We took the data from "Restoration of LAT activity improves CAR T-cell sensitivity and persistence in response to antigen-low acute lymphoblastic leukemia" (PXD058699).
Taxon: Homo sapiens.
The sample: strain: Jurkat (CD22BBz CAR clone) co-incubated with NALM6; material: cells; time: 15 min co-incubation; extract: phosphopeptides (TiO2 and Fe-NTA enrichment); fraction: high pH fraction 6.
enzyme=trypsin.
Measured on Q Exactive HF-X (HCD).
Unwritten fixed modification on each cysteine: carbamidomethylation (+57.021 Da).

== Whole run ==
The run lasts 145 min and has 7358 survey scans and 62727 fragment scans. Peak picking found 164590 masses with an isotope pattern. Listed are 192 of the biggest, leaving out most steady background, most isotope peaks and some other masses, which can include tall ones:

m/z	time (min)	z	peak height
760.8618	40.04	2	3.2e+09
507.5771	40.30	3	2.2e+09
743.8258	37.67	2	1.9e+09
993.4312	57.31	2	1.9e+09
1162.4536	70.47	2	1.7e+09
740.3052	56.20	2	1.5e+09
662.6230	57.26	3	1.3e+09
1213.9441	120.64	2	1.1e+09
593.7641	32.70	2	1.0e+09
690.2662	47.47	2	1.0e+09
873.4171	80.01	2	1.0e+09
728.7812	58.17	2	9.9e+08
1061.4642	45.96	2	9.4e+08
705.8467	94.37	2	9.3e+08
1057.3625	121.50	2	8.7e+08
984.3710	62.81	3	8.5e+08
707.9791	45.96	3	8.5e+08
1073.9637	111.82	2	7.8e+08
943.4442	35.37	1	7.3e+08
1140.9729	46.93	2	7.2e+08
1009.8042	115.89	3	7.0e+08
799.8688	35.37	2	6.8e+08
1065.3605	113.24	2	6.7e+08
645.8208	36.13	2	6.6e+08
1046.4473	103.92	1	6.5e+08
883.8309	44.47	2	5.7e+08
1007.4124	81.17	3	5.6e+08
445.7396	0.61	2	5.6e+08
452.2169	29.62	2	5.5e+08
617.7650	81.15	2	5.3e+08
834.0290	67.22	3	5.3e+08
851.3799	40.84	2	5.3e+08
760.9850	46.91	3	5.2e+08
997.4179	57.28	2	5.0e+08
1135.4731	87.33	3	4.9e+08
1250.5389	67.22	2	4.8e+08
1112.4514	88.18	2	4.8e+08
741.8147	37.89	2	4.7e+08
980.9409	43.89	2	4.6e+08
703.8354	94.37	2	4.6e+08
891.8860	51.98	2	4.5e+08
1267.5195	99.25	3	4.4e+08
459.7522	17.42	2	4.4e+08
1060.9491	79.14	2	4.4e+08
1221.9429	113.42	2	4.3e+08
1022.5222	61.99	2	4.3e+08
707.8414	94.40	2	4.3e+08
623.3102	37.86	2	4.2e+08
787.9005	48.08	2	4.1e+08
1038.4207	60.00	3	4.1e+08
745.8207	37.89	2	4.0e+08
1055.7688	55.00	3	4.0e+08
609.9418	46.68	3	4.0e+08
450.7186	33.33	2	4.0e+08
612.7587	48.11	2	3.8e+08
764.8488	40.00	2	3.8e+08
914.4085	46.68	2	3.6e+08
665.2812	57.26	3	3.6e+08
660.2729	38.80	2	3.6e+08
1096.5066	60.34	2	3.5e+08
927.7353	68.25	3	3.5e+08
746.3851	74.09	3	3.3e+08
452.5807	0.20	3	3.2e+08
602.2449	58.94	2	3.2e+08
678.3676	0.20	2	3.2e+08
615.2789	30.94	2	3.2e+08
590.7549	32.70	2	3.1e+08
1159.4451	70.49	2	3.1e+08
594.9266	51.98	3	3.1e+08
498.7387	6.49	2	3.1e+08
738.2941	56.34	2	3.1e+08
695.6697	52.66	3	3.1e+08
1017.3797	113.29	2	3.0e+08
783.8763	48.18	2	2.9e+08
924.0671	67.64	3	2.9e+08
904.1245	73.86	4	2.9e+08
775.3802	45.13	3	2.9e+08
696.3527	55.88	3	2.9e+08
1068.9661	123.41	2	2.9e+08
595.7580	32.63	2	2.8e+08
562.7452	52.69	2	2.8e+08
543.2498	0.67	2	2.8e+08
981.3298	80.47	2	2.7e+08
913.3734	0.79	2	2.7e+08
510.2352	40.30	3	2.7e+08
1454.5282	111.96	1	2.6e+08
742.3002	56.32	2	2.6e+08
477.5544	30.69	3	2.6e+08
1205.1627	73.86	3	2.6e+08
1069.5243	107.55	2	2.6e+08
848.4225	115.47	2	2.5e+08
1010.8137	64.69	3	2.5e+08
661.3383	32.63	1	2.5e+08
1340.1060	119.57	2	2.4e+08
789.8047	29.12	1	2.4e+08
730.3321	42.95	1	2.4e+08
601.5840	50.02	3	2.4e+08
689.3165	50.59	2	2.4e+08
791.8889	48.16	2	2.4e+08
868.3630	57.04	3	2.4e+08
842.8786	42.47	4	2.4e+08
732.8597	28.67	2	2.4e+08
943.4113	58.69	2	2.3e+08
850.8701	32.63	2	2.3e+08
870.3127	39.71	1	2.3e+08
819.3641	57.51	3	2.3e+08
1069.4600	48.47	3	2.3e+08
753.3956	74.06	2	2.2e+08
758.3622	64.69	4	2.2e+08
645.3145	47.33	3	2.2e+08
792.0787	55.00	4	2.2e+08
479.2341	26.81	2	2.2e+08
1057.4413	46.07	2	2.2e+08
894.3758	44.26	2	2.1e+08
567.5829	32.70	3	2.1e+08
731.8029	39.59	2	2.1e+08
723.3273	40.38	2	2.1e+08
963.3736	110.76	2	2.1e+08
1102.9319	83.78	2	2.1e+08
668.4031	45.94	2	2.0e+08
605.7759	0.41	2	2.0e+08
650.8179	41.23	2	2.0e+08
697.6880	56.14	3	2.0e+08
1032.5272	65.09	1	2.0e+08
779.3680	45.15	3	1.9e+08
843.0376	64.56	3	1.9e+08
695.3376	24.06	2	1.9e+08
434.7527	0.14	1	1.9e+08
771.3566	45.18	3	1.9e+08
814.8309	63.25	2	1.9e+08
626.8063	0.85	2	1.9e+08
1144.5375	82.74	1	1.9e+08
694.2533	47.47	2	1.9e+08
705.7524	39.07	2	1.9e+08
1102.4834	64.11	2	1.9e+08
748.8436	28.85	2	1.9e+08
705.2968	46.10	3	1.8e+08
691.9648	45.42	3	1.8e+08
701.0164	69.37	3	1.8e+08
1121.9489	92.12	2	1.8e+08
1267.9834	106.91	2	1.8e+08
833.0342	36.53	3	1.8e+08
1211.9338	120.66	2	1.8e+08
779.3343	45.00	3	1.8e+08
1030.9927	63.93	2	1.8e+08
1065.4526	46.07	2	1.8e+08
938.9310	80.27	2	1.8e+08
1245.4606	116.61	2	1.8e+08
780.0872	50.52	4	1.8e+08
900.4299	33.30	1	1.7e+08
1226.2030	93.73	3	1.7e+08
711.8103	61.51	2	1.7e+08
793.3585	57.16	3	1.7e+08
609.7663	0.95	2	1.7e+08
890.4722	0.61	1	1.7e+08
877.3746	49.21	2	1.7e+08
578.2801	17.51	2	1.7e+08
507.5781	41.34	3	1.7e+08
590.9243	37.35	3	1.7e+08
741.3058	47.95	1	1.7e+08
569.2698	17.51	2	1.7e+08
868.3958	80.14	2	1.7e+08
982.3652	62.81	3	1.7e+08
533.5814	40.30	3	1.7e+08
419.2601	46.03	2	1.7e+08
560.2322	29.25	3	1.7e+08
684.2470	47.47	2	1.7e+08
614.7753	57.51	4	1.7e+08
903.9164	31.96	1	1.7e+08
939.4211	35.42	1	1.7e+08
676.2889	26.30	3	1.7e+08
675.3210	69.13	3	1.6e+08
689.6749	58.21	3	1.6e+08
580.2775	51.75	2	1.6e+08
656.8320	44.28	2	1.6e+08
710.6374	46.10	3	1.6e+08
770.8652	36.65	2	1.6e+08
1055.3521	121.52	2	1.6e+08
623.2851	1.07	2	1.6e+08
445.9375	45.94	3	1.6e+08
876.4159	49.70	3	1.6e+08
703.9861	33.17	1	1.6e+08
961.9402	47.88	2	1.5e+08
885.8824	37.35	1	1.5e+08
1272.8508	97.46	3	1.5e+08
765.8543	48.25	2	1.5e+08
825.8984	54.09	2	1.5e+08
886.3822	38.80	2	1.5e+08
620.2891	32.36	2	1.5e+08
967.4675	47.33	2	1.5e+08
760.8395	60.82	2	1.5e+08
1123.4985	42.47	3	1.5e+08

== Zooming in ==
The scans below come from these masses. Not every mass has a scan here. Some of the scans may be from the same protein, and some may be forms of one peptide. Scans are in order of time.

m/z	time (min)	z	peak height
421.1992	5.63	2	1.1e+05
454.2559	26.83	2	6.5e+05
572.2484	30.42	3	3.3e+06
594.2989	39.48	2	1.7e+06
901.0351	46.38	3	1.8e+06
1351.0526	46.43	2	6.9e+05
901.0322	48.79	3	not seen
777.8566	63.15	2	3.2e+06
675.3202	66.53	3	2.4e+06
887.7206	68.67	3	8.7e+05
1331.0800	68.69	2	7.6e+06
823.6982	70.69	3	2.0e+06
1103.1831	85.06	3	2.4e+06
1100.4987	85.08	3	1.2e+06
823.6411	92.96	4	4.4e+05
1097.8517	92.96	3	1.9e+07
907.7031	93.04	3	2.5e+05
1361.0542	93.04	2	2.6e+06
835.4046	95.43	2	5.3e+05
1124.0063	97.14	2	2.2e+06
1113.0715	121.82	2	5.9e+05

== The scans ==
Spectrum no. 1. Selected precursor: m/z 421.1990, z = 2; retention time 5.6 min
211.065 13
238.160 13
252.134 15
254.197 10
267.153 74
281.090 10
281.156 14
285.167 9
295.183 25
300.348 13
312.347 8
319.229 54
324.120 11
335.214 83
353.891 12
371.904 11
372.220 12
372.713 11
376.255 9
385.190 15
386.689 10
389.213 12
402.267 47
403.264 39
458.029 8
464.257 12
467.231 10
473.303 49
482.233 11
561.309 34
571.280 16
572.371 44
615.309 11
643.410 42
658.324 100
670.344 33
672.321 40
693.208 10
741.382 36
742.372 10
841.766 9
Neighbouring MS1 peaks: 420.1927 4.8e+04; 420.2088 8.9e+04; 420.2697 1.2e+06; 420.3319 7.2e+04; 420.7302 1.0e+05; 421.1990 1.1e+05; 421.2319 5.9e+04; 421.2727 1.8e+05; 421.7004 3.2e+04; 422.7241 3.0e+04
Annotation: y2 +GR[Label:13C(6)] (238.160), y3 +P (335.214), y4 +E (464.257), y5 +P (561.309), y5^2+ (281.156), b2 +LS[Phospho] (281.090)
Possible sequences: {"LS[Phospho]PEPGR[Label:13C(6)]": "98%"}
From: Box C/D snoRNA protein 1 (ZNHIT6, Q9NWK9)

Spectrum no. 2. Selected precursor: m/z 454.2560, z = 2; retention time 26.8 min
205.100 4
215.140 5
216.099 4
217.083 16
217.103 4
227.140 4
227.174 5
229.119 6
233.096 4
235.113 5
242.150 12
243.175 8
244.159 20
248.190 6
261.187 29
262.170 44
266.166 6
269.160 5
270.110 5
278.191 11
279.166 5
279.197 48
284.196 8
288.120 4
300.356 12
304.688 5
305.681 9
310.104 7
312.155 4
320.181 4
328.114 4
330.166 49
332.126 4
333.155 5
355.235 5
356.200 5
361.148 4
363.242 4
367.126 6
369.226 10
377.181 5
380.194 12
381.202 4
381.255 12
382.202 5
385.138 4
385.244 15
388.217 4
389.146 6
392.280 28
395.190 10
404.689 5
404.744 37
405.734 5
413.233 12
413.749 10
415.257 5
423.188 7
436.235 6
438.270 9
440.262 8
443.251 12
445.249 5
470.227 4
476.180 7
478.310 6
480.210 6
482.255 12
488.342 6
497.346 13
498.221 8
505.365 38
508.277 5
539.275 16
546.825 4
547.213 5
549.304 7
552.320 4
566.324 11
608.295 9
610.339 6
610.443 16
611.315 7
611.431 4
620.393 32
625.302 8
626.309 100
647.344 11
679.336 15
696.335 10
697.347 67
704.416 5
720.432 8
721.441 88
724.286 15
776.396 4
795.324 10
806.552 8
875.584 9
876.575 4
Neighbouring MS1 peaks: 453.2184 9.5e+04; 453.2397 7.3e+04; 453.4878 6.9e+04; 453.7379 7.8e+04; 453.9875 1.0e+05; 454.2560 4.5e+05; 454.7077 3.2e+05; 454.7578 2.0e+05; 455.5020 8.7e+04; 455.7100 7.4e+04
Annotation: y2 +QK[Label:2H(4)] (279.197), y3 +I (392.280), y4 +L (505.365), y5 +D (620.393), y6 +T (721.441), b3 +GET (288.120), y2-H2O (261.187), y2-NH3 (262.170), y4-NH3 (488.342), y6-NH3 (704.416), b3-H2O (270.110), b4-H2O (385.138), b5-H2O (498.221), p-H2O^2+ (445.249), int TDL-H2O (312.155), int TDL (330.166), int LIQ (355.235), int TDLI (443.251)
Possible sequences: {"GETDLIQK[Label:2H(4)]": "99%"}
From: Leucine-rich PPR motif-containing protein, mitochondrial (LRPPRC, P42704)

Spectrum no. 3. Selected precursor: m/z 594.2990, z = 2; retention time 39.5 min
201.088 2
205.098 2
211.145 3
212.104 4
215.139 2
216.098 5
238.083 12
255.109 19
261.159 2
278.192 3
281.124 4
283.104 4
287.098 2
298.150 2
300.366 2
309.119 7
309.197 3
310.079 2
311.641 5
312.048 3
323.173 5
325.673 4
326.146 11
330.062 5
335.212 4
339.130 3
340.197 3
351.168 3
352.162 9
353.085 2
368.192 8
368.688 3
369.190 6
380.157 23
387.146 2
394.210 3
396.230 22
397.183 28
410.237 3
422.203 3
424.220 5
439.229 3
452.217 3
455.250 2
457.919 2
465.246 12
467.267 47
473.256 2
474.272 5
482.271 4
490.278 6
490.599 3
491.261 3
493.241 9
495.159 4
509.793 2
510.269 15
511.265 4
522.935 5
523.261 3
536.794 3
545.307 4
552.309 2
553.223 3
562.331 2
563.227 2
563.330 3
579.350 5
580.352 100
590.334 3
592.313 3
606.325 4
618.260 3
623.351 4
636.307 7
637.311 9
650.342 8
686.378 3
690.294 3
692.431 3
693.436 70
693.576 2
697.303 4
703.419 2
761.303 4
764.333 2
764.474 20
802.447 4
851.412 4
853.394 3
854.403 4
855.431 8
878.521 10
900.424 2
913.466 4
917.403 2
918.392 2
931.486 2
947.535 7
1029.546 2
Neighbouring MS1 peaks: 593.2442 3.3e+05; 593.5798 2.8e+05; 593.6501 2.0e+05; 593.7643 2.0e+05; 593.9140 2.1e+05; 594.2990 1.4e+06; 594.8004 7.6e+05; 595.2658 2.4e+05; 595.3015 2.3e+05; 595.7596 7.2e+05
Annotation: y2 +QR[Label:13C(6)] (309.197), y3 +S (396.230), y4 +A (467.267), y5 +L (580.352), y6 +I (693.436), y7 +A (764.474), y8 +N (878.521), y9^2+ +S[Phospho] (523.261), b3 +AAS[Phospho] (310.079), b5 +NA (495.159), y5-NH3 (563.330), y9-H3PO4 (947.535), y9-H3PO4^2+ (474.272), y10-H3PO4^2+ (509.793), b3-H3PO4 (212.104), b4-H3PO4 (326.146), b5-H3PO4 (397.183), b6-H3PO4 (510.269), b7-H3PO4 (623.351), p-H3PO4^2+ (545.307), int SQ (216.098), int AS[Phospho]N (353.085)
Possible sequences: {"AAS[Phospho]NAILASQR[Label:13C(6)]": "99%"}
From: E3 ubiquitin-protein ligase DTX1 (DTX1, Q86Y01)

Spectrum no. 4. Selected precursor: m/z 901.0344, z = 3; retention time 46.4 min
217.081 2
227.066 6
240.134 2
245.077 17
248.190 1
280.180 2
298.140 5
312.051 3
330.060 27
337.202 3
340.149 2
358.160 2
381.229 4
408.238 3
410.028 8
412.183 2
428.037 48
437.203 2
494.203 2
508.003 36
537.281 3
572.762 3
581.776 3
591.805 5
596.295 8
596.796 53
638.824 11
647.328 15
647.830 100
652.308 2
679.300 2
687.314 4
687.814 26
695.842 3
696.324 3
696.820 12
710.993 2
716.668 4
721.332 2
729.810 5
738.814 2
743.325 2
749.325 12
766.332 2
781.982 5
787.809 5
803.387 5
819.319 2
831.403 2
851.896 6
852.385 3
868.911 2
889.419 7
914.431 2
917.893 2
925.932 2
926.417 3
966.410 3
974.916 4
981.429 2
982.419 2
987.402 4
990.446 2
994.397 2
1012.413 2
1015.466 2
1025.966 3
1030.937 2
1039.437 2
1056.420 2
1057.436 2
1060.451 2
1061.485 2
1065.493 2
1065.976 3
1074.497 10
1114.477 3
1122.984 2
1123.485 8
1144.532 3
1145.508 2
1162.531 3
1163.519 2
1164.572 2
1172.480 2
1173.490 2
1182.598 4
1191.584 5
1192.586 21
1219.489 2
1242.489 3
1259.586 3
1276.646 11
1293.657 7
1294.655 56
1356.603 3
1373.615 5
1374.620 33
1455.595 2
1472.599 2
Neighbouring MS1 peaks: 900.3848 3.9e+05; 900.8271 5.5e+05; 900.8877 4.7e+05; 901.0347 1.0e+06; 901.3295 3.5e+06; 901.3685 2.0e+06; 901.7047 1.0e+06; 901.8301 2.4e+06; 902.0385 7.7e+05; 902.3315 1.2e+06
Annotation: y2 +EK[Label:2H(4)] (280.180), y3 +G (337.202), y4 +A (408.238), y5 +E (537.281), y6 +D (652.308), y9 +PAS[Phospho] (987.402), y9^2+ (494.203), y21^2+ (1172.480), y21^3+ (781.982), b2 +ED (245.077), b3 +L (358.160), y7-H3PO4 (721.332), y9-H3PO4 (889.419), y10-H3PO4 (1056.420), y17-H3PO4^2+ (917.893), y18-H3PO4^2+ (974.916), y21-H3PO4^2+ (1123.485), b2-H2O (227.066), b3-H2O (340.149), b4-H2O (437.203), a2 (217.081)
Possible sequences: {"EDLPAENGETK[Label:2H(4)]TEES[Phospho]PAS[Phospho]DEAGEK[Label:2H(4)]": "85%"}
From: Non-histone chromosomal protein HMG-14 (HMGN1, P05114)

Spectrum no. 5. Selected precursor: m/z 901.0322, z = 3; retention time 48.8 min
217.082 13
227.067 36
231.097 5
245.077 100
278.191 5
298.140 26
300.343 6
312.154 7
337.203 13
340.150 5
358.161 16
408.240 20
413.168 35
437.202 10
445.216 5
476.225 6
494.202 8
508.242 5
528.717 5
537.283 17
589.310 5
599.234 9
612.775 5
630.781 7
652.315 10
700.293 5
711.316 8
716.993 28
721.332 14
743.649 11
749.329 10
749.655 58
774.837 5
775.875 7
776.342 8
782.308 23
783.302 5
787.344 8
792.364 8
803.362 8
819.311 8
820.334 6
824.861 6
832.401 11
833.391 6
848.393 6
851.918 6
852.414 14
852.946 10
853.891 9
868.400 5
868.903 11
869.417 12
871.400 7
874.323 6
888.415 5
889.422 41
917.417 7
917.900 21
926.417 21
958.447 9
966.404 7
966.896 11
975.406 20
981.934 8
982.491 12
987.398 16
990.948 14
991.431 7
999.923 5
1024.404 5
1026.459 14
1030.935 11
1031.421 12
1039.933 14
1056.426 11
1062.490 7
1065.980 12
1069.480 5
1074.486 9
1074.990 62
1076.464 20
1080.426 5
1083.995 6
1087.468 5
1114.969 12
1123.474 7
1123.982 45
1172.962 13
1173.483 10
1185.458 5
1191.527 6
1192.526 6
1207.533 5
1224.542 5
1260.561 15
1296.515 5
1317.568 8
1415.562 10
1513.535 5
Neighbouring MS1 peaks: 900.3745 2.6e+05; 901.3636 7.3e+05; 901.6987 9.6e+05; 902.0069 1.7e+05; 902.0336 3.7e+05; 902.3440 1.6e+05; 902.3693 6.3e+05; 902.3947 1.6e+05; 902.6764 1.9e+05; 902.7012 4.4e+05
Same precursor as scan 4, but 2 min later. The peaks in common include scan 4's b2, b3, y3, y4, y5, y6, y9 and y9^2+.
Annotation: y3 +GEK[Label:2H(4)] (337.203), y4 +A (408.240), y5 +E (537.283), y6 +D (652.315), y7 +S[Phospho] (819.311), y9 +PA (987.398), y9^2+ (494.202), y13 (1513.535), b2 +ED (245.077), b3 +L (358.161), y7-H3PO4 (721.332), y8-H3PO4 (792.364), y9-H3PO4 (889.422), y9-H3PO4^2+ (445.216), y10-H3PO4 (1056.426), y10-H3PO4^2+ (528.717), y11-H3PO4 (1185.458), y13-H3PO4 (1415.562), y15-H3PO4^2+ (824.861), y17-H3PO4^2+ (917.900), b2-H2O (227.067), b3-H2O (340.150), b4-H2O (437.202), b5-H2O (508.242), a2 (217.082), int PAE (298.140)
Possible sequences: {"EDLPAENGETK[Label:2H(4)]TEES[Phospho]PAS[Phospho]DEAGEK[Label:2H(4)]": "98%"}
From: Non-histone chromosomal protein HMG-14 (HMGN1, P05114)

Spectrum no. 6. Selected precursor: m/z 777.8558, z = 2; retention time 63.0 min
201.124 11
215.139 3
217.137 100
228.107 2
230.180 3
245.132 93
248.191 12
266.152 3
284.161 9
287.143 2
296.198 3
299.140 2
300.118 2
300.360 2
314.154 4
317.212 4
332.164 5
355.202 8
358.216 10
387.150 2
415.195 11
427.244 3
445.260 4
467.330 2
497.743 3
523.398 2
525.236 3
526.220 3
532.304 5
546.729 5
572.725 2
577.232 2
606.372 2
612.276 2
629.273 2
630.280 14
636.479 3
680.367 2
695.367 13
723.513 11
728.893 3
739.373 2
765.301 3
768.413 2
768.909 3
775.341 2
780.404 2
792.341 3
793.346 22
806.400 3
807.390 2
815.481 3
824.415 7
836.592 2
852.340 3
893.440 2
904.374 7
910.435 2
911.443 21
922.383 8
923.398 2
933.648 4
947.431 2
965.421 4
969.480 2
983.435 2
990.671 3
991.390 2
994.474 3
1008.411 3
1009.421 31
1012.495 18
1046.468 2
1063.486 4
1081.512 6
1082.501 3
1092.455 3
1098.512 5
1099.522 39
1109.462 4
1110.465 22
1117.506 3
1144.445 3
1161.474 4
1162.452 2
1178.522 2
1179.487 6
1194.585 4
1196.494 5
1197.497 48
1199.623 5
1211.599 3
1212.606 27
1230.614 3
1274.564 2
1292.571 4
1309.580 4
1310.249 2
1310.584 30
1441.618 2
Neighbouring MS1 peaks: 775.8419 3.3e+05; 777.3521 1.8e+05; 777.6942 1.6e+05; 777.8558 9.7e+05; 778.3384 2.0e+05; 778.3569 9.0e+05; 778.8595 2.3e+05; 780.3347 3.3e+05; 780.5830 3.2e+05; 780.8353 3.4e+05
Annotation: y2 +PK[Label:2H(4)] (248.191), y3 +S[Phospho] (415.195), y5 +SQ (630.280), y6 +Y (793.346), y7 +E (922.383), y8 +S (1009.421), y9 +T (1110.465), y10 +S (1197.497), y11 +L (1310.584), y12 +M (1441.618), b2 +LM (245.132), b3 +L (358.216), y2-H2O (230.180), y3-H3PO4 (317.212), y4-H2O (525.236), y4-NH3 (526.220), y5-H3PO4 (532.304), y5-H2O (612.276), y6-H3PO4 (695.367), y6-H2O (775.341), y7-H3PO4 (824.415), y7-H2O (904.374), y8-H3PO4 (911.443), y9-H3PO4 (1012.495), y9-H2O (1092.455), y9-H2O^2+ (546.729), y10-H3PO4 (1099.522), y10-H2O (1179.487), y11-H3PO4 (1212.606), y11-H2O (1292.571), a2 (217.137), int LS (201.124), int MLS-H2O (314.154), int MLS (332.164)
Possible sequences: {"LMLSTSEYSQS[Phospho]PK[Label:2H(4)]": "99%"}
From: TP53-binding protein 1 (TP53BP1, Q12888)

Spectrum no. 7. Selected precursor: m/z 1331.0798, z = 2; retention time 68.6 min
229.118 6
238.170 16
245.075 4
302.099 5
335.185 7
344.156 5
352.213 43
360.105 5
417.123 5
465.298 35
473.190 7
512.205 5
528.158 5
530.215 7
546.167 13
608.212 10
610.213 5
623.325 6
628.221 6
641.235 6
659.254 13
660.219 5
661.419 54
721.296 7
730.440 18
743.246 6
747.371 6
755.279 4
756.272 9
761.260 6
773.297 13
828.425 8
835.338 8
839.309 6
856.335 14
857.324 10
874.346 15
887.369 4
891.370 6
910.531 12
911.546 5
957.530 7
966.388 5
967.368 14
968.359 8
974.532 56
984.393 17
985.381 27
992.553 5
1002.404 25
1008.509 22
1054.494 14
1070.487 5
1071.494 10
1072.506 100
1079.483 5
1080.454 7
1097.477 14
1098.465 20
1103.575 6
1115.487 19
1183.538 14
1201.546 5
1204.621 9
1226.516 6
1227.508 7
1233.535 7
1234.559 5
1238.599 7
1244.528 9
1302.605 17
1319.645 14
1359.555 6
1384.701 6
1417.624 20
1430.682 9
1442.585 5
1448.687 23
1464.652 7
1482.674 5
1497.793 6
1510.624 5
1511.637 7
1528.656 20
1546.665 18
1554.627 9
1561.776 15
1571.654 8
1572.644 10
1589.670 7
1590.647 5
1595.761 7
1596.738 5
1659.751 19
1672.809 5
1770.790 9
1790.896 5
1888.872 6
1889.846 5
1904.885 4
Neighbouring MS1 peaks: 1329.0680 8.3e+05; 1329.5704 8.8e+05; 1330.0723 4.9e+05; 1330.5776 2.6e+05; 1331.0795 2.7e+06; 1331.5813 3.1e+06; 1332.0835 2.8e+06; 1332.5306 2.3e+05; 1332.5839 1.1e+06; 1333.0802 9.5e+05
Annotation: y2 +SK[Label:2H(4)] (238.170), y3 +N (352.213), y4 +L (465.298), y6 +PV (661.419), y7 +S[Phospho] (828.425), y9 +PM[Oxidation] (1072.506), y10 +E (1201.546), y11 +T (1302.605), y12 +D (1417.624), y13 +E (1546.665), y14 +I (1659.751), y16 +TQ (1888.872), b2 +ID (229.118), b4 +ED (473.190), b5 +G (530.215), b6 +E (659.254), b7 +N (773.297), b8 +T (874.346), b9 +Q (1002.404), b10 +I (1115.487), b11 +E (1244.528), b12 +D (1359.555), y3-NH3 (335.185), y7-H3PO4 (730.440), y9-H3PO4 (974.532), y9-CH4SO (1008.509), y9-H2O (1054.494), y10-H3PO4 (1103.575), y10-H2O (1183.538), y11-H3PO4 (1204.621), y11-CH4SO (1238.599), y12-H3PO4 (1319.645), y13-H3PO4 (1448.687), y13-CH4SO (1482.674), y13-H2O (1528.656), y14-H3PO4 (1561.776), y14-CH4SO (1595.761), y15-NH3 (1770.790), y16-H3PO4 (1790.896), b5-H2O (512.205), b6-H2O (641.235), b7-H2O (755.279), b7-NH3 (756.272), b8-H2O (856.335), b8-NH3 (857.324), b9-H2O (984.393), b9-NH3 (985.381), b10-H2O (1097.477), b10-NH3 (1098.465), b11-H2O (1226.516), b11-NH3 (1227.508), b13-H2O (1442.585), int DE (245.075), int EDG (302.099), int NTQ (344.156), int DED (360.105), int DEDG (417.123), int PM[Oxidation]S[Phospho]PV (608.212), int PM[Oxidation]S[Phospho]PVL (721.296)
Possible sequences: {"IDEDGENTQIEDTEPM[Oxidation]S[Phospho]PVLNSK[Label:2H(4)]": "99%"}
From: TP53-binding protein 1 (TP53BP1, Q12888)

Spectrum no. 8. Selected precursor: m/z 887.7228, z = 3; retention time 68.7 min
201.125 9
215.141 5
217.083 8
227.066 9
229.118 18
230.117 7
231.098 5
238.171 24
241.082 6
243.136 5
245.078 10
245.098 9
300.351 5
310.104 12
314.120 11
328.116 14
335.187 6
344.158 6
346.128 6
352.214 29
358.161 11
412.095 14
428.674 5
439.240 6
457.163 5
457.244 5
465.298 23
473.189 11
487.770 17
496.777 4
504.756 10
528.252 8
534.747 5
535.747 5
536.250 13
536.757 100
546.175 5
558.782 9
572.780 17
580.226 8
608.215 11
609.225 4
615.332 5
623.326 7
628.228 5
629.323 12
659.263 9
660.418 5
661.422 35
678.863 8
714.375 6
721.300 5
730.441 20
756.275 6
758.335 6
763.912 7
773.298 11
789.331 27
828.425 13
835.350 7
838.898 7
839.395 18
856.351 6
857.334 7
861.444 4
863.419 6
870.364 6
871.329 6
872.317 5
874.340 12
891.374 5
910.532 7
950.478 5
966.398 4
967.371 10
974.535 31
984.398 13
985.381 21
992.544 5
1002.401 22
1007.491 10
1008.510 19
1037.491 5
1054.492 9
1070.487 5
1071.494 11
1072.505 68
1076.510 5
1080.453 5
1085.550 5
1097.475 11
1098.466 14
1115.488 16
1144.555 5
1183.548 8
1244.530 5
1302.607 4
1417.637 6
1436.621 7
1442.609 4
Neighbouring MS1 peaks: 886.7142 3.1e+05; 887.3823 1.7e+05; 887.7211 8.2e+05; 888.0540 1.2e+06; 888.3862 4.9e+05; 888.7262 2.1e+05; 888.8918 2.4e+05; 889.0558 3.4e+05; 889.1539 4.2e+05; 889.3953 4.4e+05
Same neutral mass as scan 7, in a different charge state and at about the same time. Shared peaks include that scan's y2, y3, y4, y6, y7, y9, y11 and y12.
Annotation: y2 +SK[Label:2H(4)] (238.171), y3 +N (352.214), y4 +L (465.298), y6 +PV (661.422), y7 +S[Phospho] (828.425), y9 +PM[Oxidation] (1072.505), y9^2+ (536.757), y11 +TE (1302.607), y12 +D (1417.637), b2 +ID (229.118), b3 +E (358.161), b4 +D (473.189), b7 +GEN (773.298), b8 +T (874.340), b9 +Q (1002.401), b10 +I (1115.488), b11 +E (1244.530), y3-NH3 (335.187), y7-H3PO4 (730.441), y8-H3PO4^2+ (439.240), y9-H3PO4 (974.535), y9-CH4SO (1008.510), y9-H2O (1054.492), y9-H3PO4^2+ (487.770), y9-CH4SO^2+ (504.756), y10-H2O (1183.548), b7-NH3 (756.275), b9-H2O (984.398), b9-NH3 (985.381), b10-H2O (1097.475), b10-NH3 (1098.466), b13-H2O (1442.609), a2 (201.125), int IE-CO (215.141), int DT (217.083), int DE-H2O (227.066), int TE (231.098), int IE (243.136), int DE (245.078), int PM[Oxidation] (245.098), int NTQ (344.158), int PM[Oxidation]S[Phospho] (412.095), int NTQI (457.244), int PM[Oxidation]S[Phospho]PV (608.215), int PM[Oxidation]S[Phospho]PVL (721.300)
Possible sequences: {"IDEDGENTQIEDTEPM[Oxidation]S[Phospho]PVLNSK[Label:2H(4)]": "99%"}
From: TP53-binding protein 1 (TP53BP1, Q12888)

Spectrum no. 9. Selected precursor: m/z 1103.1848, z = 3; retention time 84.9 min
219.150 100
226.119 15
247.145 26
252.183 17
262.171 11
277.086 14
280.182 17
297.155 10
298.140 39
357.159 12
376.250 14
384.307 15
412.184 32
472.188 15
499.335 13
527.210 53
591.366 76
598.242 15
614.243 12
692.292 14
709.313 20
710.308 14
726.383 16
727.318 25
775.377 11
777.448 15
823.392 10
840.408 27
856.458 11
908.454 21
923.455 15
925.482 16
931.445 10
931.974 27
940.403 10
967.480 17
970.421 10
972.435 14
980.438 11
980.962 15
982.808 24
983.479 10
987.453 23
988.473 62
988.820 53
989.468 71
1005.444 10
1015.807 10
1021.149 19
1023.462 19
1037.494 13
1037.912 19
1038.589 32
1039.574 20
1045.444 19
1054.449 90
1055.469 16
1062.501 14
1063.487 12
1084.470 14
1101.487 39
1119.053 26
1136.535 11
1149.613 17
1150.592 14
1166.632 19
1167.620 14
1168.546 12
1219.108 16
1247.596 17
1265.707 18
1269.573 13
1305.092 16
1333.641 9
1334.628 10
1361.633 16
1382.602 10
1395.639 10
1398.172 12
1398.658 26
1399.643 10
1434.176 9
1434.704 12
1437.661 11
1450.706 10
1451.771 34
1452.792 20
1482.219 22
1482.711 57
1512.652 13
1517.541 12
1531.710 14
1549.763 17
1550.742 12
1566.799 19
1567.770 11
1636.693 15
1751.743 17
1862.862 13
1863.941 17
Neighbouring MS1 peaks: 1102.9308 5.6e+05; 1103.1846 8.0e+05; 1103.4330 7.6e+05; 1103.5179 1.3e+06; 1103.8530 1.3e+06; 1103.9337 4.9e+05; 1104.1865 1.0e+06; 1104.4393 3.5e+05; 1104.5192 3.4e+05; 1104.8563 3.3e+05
Annotation: y2 +TK[Label:2H(4)] (252.183), y3 +K[Label:2H(4)] (384.307), y4 +D (499.335), y7 +QND (856.458), y8 +S[Phospho] (1023.462), y9 +L (1136.535), y13 (1549.763), y13^2+ (775.377), y17^2+ (980.962), b2 +FV (247.145), y8-H3PO4 (925.482), y8-H2O (1005.444), y10-H3PO4 (1166.632), y10-NH3 (1247.596), y11-H3PO4 (1265.707), y13-H3PO4 (1451.771), y13-H2O (1531.710), y13-H3PO4^2+ (726.383), y14-H3PO4 (1566.799), y17-H3PO4^2+ (931.974), y17-NH3^2+ (972.435), y19-H3PO4^2+ (1062.501), y20-H3PO4^2+ (1119.053), y22-H3PO4^2+ (1219.108), y24-H3PO4^2+ (1333.641), y25-H3PO4^2+ (1398.172), y27-H3PO4^2+ (1482.219), a2 (219.150), int PAQ (297.155), int PAE (298.140), int PAEN (412.184), int PAEND (527.210), int PAENDS (614.243), y27-H3PO4^2+ M+1 (1482.711)
Possible sequences: {"FVPAENDSILM[Oxidation]NPAQDGEVQLS[Phospho]QNDDK[Label:2H(4)]TK[Label:2H(4)]": "99%"}
From: TP53-binding protein 1 (TP53BP1, Q12888)

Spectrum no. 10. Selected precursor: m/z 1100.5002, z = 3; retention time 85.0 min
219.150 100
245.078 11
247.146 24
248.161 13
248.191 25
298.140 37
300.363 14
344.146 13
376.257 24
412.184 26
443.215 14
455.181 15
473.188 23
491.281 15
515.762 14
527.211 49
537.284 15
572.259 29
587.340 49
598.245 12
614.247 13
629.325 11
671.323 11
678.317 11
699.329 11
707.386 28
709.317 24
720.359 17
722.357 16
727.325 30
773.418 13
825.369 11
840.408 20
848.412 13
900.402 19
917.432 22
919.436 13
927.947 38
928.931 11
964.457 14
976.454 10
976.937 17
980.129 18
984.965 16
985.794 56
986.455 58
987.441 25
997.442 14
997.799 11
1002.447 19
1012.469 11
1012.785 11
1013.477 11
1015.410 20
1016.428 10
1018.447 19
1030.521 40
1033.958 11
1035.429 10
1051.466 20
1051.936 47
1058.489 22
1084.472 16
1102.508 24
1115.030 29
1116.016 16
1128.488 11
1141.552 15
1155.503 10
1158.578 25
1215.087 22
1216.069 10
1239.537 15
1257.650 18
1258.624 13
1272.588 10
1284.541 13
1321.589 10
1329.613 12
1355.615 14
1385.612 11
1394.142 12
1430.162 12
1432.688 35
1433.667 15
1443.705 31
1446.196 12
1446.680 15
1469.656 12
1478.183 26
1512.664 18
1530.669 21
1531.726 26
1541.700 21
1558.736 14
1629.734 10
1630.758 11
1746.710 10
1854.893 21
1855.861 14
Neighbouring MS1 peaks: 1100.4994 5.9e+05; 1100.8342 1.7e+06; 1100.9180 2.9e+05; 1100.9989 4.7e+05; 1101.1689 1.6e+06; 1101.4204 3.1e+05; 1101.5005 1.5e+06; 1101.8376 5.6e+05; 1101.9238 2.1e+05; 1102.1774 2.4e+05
Compared with scan 9, this peptide measures about 8.05 Da lighter. The peaks in common include scan 9's b2. Moved by the same mass: scan 9's y3 to 376.257, y4 to 491.281, y7 to 848.412, y8 to 1015.410, y9 to 1128.488.
Annotation: y2 +TK (248.161), y3 +K (376.257), y4 +D (491.281), y6 +ND (720.359), y7 +Q (848.412), y8 +S[Phospho] (1015.410), y9 +L (1128.488), y11 +VQ (1355.615), y11^2+ (678.317), y13 +GE (1541.700), y17^2+ (976.937), y18^2+ +N (1033.958), y23^2+ (1321.589), y27^3+ (1018.447), b2 +FV (247.146), y8-H3PO4 (917.432), y9-H3PO4 (1030.521), y9-H3PO4^2+ (515.762), y10-H3PO4 (1158.578), y10-NH3 (1239.537), y11-H3PO4 (1257.650), y11-H3PO4^2+ (629.325), y13-H3PO4 (1443.705), y13-H3PO4^2+ (722.357), y14-H3PO4 (1558.736), y17-H3PO4 (1854.893), y17-H3PO4^2+ (927.947), y18-H3PO4^2+ (984.965), y19-H3PO4^2+ (1058.489), y20-H3PO4^2+ (1115.030), y20-NH3^2+ (1155.503), y22-H3PO4^2+ (1215.087), y23-H3PO4^2+ (1272.588), y25-H3PO4^2+ (1394.142), y26-H2O^2+ (1469.656), y27-H3PO4^2+ (1478.183), b12-H2O (1329.613), a2 (219.150), int PAE (298.140), int PAEN (412.184), int PAEND (527.211), int PAQDGE (598.245), int PAENDS (614.247)
Possible sequences: {"FVPAENDSILM[Oxidation]NPAQDGEVQLS[Phospho]QNDDKTK": "99%"}
From: TP53-binding protein 1 (TP53BP1, Q12888)

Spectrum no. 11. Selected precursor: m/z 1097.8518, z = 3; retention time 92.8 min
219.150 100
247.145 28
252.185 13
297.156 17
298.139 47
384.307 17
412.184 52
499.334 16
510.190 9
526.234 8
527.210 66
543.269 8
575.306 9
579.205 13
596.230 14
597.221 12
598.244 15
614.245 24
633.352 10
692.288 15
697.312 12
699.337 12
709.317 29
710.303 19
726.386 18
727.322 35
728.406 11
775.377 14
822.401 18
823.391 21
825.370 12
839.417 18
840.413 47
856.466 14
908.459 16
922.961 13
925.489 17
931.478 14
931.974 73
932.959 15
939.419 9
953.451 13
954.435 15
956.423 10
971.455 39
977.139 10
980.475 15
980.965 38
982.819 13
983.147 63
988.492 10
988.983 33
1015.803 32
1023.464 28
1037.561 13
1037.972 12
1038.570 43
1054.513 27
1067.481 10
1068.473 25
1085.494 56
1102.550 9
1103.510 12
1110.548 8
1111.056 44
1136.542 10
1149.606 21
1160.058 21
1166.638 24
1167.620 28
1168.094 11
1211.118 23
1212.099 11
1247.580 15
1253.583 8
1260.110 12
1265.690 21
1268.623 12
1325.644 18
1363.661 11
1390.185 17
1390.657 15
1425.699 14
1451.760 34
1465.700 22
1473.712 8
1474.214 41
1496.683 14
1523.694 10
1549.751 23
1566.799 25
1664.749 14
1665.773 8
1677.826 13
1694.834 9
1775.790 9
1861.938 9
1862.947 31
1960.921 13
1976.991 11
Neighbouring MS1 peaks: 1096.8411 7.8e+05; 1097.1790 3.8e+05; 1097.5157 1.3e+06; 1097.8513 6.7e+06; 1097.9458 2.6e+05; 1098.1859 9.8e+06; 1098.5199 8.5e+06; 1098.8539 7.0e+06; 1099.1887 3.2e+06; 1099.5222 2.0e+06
Compared with scan 9, the neutral mass is about 16.00 Da lighter. The peaks in common include that scan's y3, y4, y7, y8, y9, y13, y13^2+ and y17^2+.
Annotation: y2 +TK[Label:2H(4)] (252.185), y3 +K[Label:2H(4)] (384.307), y4 +D (499.334), y6 +ND (728.406), y7 +Q (856.466), y8 +S[Phospho] (1023.464), y9 +L (1136.542), y11 +VQ (1363.661), y13 +GE (1549.751), y13^2+ (775.377), y14 +D (1664.749), y17 +PAQ (1960.921), y17^2+ (980.965), y18^2+ +N (1037.972), y19^2+ +M (1103.510), y20^2+ +L (1160.058), y22^2+ +SI (1260.110), y27^3+ (1015.803), b2 +FV (247.145), y8-H3PO4 (925.489), y9-H3PO4 (1038.570), y10-H3PO4 (1166.638), y10-NH3 (1247.580), y11-H3PO4 (1265.690), y11-H3PO4^2+ (633.352), y13-H3PO4 (1451.760), y13-H3PO4^2+ (726.386), y14-H3PO4 (1566.799), y15-H3PO4 (1694.834), y15-NH3 (1775.790), y17-H3PO4 (1862.947), y17-H3PO4^2+ (931.974), y18-H3PO4 (1976.991), y18-H3PO4^2+ (988.983), y19-H3PO4^2+ (1054.513), y20-H3PO4^2+ (1111.056), y22-H3PO4^2+ (1211.118), y23-H3PO4^2+ (1268.623), y24-H3PO4^2+ (1325.644), y25-H3PO4^2+ (1390.185), y26-H3PO4^2+ (1425.699), y27-H3PO4^2+ (1474.214), b9-NH3 (956.423), a2 (219.150), int PAQ (297.156), int PAE (298.139), int PAEN (412.184), int PAEND (527.210), int PAENDS (614.245)
Possible sequences: {"FVPAENDSILMNPAQDGEVQLS[Phospho]QNDDK[Label:2H(4)]TK[Label:2H(4)]": "99%"}
From: TP53-binding protein 1 (TP53BP1, Q12888)

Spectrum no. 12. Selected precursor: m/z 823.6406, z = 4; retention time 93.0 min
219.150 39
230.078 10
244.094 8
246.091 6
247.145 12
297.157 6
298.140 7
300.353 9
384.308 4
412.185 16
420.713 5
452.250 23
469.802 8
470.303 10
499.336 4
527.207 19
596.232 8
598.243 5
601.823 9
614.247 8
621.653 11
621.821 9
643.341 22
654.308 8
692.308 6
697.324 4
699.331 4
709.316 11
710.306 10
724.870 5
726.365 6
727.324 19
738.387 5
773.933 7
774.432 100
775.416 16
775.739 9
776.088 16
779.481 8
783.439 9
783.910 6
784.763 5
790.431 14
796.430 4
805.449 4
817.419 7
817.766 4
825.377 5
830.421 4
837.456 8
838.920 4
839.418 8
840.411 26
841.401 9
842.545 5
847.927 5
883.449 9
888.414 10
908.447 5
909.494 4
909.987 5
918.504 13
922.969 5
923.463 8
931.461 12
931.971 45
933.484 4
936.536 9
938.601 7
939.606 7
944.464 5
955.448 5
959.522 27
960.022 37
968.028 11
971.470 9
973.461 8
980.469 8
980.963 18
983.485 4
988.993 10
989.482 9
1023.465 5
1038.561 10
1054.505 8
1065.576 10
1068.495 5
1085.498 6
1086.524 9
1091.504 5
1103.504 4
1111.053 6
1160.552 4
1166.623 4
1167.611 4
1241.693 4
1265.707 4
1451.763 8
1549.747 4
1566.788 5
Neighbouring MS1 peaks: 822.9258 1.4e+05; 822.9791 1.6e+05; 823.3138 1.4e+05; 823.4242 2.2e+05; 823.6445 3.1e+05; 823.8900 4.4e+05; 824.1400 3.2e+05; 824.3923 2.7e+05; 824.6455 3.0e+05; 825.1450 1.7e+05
Same neutral mass as scan 11, at another charge and at about the same time. Shared peaks include that scan's b2, y3, y4, y8, y13, y17^2+ and y19^2+.
Annotation: y3 +K[Label:2H(4)]TK[Label:2H(4)] (384.308), y4 +D (499.336), y8 (1023.465), y13 (1549.747), y17^2+ (980.963), y17^3+ (654.308), y19^2+ +MN (1103.504), y22^3+ +SIL (840.411), b2 +FV (247.145), b9 (973.461), y9-H3PO4 (1038.561), y10-H3PO4 (1166.623), y11-H3PO4 (1265.707), y13-H3PO4 (1451.763), y14-H3PO4 (1566.788), y14-H3PO4^2+ (783.910), y15-H3PO4^2+ (847.927), y15-NH3^2+ (888.414), y16-H3PO4^2+ (883.449), y17-H3PO4^2+ (931.971), y18-H3PO4^2+ (988.993), y19-H3PO4^2+ (1054.505), y20-H3PO4^2+ (1111.053), y21-H3PO4^2+ (1167.611), b9-H2O (955.448), a2 (219.150), int PAQ (297.157), int PAE (298.140), int PAEN (412.185), int PAENDS (614.247)
Possible sequences: {"FVPAENDSILMNPAQDGEVQLS[Phospho]QNDDK[Label:2H(4)]TK[Label:2H(4)]": "98%"}
From: TP53-binding protein 1 (TP53BP1, Q12888)

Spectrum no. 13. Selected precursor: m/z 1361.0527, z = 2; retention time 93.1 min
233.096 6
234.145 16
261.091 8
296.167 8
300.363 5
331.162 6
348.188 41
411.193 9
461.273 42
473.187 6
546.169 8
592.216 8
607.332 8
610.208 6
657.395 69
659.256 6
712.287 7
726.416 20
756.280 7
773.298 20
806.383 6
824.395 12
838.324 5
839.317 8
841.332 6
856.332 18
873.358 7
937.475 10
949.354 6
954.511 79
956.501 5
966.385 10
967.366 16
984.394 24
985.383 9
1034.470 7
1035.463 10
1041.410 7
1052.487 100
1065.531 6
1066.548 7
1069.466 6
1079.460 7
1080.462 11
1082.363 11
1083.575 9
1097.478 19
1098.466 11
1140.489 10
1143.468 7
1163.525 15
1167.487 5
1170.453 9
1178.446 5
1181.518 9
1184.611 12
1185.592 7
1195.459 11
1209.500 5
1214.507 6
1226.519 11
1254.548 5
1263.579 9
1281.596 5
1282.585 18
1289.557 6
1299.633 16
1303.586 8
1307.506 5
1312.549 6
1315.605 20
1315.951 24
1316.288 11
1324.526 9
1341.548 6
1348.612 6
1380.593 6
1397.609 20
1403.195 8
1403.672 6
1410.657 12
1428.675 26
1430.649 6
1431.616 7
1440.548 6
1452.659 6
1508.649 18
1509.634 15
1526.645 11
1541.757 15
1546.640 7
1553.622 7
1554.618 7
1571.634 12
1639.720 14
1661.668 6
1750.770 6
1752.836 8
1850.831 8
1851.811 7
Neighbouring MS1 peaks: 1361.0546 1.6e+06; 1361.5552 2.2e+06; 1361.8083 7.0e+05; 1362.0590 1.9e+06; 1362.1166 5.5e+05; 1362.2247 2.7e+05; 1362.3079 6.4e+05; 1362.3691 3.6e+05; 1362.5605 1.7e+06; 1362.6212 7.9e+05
Compared with scan 7, this peptide measures about 59.95 Da heavier. The peaks in common include scan 7's b4, b6 and b7.
Annotation: y2 +SK (234.145), y3 +N (348.188), y4 +L (461.273), y6 +PV (657.395), y7 +S[Phospho] (824.395), y9 +PM (1052.487), y10 +E (1181.518), y11 +T (1282.585), y12 +D (1397.609), y13 +E (1526.645), y14 +I (1639.720), b4 (473.187), b6 +GE (659.256), b7 +N (773.298), b9 +T[Phospho]Q (1082.363), b10 +I (1195.459), y3-NH3 (331.162), y7-H3PO4 (726.416), y7-H2O (806.383), y9-H3PO4 (954.511), y9-H2O (1034.470), y9-NH3 (1035.463), y10-H2O (1163.525), y11-H3PO4 (1184.611), y12-H3PO4 (1299.633), y12-NH3 (1380.593), y13-H3PO4 (1428.675), y13-H2O (1508.649), y13-NH3 (1509.634), y14-H3PO4 (1541.757), y15-NH3 (1750.770), y16-H3PO4 (1850.831), y16-NH3^2+ (966.385), b7-NH3 (756.280), b8-H3PO4 (856.332), b9-H3PO4 (984.394), b10-H3PO4 (1097.478), b10-NH3 (1178.446), b11-H3PO4 (1226.519), b12-H3PO4 (1341.548), b14-H3PO4 (1571.634)
Possible sequences: {"IDEDGENT[Phospho]QIEDTEPMS[Phospho]PVLNSK": "99%"}
From: TP53-binding protein 1 (TP53BP1, Q12888)

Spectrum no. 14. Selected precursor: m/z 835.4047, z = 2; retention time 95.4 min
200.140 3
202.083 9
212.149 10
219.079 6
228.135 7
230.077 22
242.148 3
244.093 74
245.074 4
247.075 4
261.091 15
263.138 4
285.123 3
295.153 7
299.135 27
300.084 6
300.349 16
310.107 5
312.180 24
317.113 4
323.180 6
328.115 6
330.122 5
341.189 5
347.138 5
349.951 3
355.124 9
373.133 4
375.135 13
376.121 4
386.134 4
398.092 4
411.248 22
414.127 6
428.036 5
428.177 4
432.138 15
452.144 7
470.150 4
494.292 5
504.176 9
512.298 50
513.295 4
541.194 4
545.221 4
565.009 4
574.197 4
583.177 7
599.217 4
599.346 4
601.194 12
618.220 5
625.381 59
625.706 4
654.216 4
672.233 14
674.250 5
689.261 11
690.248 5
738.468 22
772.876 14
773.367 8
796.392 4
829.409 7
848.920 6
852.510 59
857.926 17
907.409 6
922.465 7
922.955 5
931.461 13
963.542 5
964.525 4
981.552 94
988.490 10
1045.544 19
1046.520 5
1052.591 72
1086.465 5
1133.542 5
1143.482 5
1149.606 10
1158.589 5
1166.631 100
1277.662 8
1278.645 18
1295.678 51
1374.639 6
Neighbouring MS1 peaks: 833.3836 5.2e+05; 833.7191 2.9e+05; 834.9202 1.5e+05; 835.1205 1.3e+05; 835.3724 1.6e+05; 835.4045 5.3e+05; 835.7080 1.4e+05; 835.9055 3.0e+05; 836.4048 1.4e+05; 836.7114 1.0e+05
Annotation: y2 +MR[Label:13C(6)] (312.180), y3 +V (411.248), y4 +T (512.298), y5 +L (625.381), y6 +I (738.468), y7 +N (852.510), y8 +E (981.552), y9 +A (1052.591), y10 +N (1166.631), y11 +E (1295.678), b3 +AGD (244.093), b4 +M (375.135), b5 +E (504.176), b6 +N (618.220), b7 +A (689.261), y2-NH3 (295.153), y4-H2O (494.292), y8-H2O (963.542), y8-NH3 (964.525), y10-NH3 (1149.606), y11-H2O (1277.662), y11-NH3 (1278.645), b6-NH3 (601.194), b7-NH3 (672.233), a4 (347.138), int NI-CO (200.140), int DM-CO (219.079), int NI (228.135), int DM (247.075), int ME (261.091), int DME (376.121)
Possible sequences: {"AGDMENAENILTVMR[Label:13C(6)]": "99%"}
From: Leucine-rich PPR motif-containing protein, mitochondrial (LRPPRC, P42704)

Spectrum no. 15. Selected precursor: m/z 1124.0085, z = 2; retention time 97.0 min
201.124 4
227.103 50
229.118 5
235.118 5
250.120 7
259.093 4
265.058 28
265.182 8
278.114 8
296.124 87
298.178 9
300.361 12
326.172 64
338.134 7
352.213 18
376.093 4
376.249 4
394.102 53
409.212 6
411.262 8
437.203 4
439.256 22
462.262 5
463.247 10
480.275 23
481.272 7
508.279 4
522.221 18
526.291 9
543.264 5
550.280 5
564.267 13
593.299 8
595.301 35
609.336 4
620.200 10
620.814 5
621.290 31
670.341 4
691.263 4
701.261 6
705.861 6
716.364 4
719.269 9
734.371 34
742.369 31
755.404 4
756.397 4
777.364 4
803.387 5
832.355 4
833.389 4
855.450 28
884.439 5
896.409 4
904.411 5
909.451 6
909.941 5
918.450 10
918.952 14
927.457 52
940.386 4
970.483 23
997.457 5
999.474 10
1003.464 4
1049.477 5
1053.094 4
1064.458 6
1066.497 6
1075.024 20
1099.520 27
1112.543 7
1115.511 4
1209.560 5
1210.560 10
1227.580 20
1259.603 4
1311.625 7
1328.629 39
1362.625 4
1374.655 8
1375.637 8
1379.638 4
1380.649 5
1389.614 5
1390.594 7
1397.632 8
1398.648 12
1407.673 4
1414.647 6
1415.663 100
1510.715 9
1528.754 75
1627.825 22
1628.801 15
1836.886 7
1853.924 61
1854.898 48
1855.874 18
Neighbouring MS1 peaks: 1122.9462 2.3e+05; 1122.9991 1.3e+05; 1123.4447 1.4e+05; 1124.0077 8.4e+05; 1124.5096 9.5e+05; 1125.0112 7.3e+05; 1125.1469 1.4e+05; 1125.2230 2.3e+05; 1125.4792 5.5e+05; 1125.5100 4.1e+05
Annotation: y2 +NK[Label:2H(4)] (265.182), y3 +S (352.213), y4 +Q (480.275), y5 +D (595.301), y6 +F (742.369), y7 +L (855.450), y8 +D (970.483), y9 +E (1099.520), y10 +Q (1227.580), y11 +T (1328.629), y12 +S (1415.663), y13 +L (1528.754), y14 +V (1627.825), y16 +PE (1853.924), y16^2+ (927.457), b2 +S[Phospho]P (265.058), b3 +E (394.102), b5 +PE (620.200), b6 +V (719.269), b7 +L (832.355), y4-H2O (462.262), y4-NH3 (463.247), y10-H2O (1209.560), y10-NH3 (1210.560), y11-NH3 (1311.625), y12-H2O (1397.632), y12-NH3 (1398.648), y13-H2O (1510.715), y16-NH3 (1836.886), y16-H2O^2+ (918.450), y16-NH3^2+ (918.952), b3-H3PO4 (296.124), b3-H2O (376.093), b5-H3PO4 (522.221), b6-H3PO4 (621.290), b6-H2O (701.261), b7-H3PO4 (734.371), b13-H3PO4 (1407.673), p-H3PO4^2+ (1075.024), p-NH3^2+ (1115.511), int LS (201.124), int PE (227.103), int EV (229.118), int PEV (326.172), int PEVL (439.256), int PEVLS (526.291)
Possible sequences: {"S[Phospho]PEPEVLSTQEDLFDQSNK[Label:2H(4)]": "99%"}
From: TP53-binding protein 1 (TP53BP1, Q12888)

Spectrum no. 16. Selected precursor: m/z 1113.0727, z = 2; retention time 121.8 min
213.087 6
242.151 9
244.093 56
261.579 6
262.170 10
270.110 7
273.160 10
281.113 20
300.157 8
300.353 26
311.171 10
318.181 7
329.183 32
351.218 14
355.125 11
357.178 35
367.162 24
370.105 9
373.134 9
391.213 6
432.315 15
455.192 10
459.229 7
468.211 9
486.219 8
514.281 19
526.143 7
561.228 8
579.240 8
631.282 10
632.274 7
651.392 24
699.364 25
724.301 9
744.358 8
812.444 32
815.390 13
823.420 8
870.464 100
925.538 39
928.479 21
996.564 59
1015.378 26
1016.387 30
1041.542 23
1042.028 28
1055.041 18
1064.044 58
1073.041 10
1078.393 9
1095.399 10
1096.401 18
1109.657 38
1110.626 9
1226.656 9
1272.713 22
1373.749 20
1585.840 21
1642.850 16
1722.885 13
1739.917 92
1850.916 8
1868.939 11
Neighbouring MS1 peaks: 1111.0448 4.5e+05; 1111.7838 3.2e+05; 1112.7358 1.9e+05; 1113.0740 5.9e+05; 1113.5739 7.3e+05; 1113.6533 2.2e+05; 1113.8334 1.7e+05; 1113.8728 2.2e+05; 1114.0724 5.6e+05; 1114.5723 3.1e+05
Annotation: y3 +AEK[Label:2H(4)] (351.218), y4 +Y (514.281), y6 +NA (699.364), y7 +L (812.444), y8 +L (925.538), y9 +A (996.564), y10 +L (1109.657), y11 +Y (1272.713), y12 +T (1373.749), y14 +PD (1585.840), y15 +G (1642.850), y16 +P (1739.917), y16^2+ (870.464), y17 +E (1868.939), b3 +DAG (244.093), b4 +I (357.178), b5 +E (486.219), y2-H2O (262.170), y16-NH3 (1722.885), b5-H2O (468.211), a4 (329.183), int PD (213.087), int AGI (242.151), int GPD (270.110), int GIE (300.157), int PGPD (367.162)
Possible sequences: {"DAGIEPGPDTYLALLNAYAEK[Label:2H(4)]": "99%"}
From: Leucine-rich PPR motif-containing protein, mitochondrial (LRPPRC, P42704)

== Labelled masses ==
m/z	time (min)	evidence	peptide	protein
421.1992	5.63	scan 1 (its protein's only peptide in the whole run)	LS[Phospho]PEPGR[Label:13C(6)]	ZNHIT6 (rests on one peptide)
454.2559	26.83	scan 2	GETDLIQK[Label:2H(4)]	LRPPRC
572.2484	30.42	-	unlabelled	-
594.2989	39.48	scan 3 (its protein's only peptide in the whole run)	AAS[Phospho]NAILASQR[Label:13C(6)]	DTX1 (rests on one peptide)
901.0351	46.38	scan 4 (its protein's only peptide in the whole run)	EDLPAENGETK[Label:2H(4)]TEES[Phospho]PAS[Phospho]DEAGEK[Label:2H(4)]	HMGN1 (rests on one peptide)
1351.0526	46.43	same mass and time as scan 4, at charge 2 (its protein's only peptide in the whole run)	EDLPAENGETK[Label:2H(4)]TEES[Phospho]PAS[Phospho]DEAGEK[Label:2H(4)]	HMGN1 (rests on one peptide)
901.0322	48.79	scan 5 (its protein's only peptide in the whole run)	EDLPAENGETK[Label:2H(4)]TEES[Phospho]PAS[Phospho]DEAGEK[Label:2H(4)]	HMGN1 (rests on one peptide)
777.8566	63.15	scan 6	LMLSTSEYSQS[Phospho]PK[Label:2H(4)]	TP53BP1
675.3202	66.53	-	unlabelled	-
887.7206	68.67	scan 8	IDEDGENTQIEDTEPM[Oxidation]S[Phospho]PVLNSK[Label:2H(4)]	TP53BP1
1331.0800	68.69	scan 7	IDEDGENTQIEDTEPM[Oxidation]S[Phospho]PVLNSK[Label:2H(4)]	TP53BP1
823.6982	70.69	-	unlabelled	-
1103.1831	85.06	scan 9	FVPAENDSILM[Oxidation]NPAQDGEVQLS[Phospho]QNDDK[Label:2H(4)]TK[Label:2H(4)]	TP53BP1
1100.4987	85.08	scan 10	FVPAENDSILM[Oxidation]NPAQDGEVQLS[Phospho]QNDDKTK	TP53BP1
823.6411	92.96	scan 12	FVPAENDSILMNPAQDGEVQLS[Phospho]QNDDK[Label:2H(4)]TK[Label:2H(4)]	TP53BP1
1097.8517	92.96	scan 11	FVPAENDSILMNPAQDGEVQLS[Phospho]QNDDK[Label:2H(4)]TK[Label:2H(4)]	TP53BP1
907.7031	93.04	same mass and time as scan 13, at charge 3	IDEDGENT[Phospho]QIEDTEPMS[Phospho]PVLNSK	TP53BP1
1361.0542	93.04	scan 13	IDEDGENT[Phospho]QIEDTEPMS[Phospho]PVLNSK	TP53BP1
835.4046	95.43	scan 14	AGDMENAENILTVMR[Label:13C(6)]	LRPPRC
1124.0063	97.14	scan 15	S[Phospho]PEPEVLSTQEDLFDQSNK[Label:2H(4)]	TP53BP1
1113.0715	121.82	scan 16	DAGIEPGPDTYLALLNAYAEK[Label:2H(4)]	LRPPRC

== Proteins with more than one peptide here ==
- Scans 2, 14 and 16: 3 peptides of Leucine-rich PPR motif-containing protein, mitochondrial (LRPPRC, P42704). These scans cover residues 245-280 and 869-876 of its 1394 residues.
- Scans 6, 7, 8, 9, 10, 11, 12, 13 and 15: 4 peptides of TP53-binding protein 1 (TP53BP1, Q12888). These scans cover residues 294-312, 515-527 and 536-587 of its 1972 residues.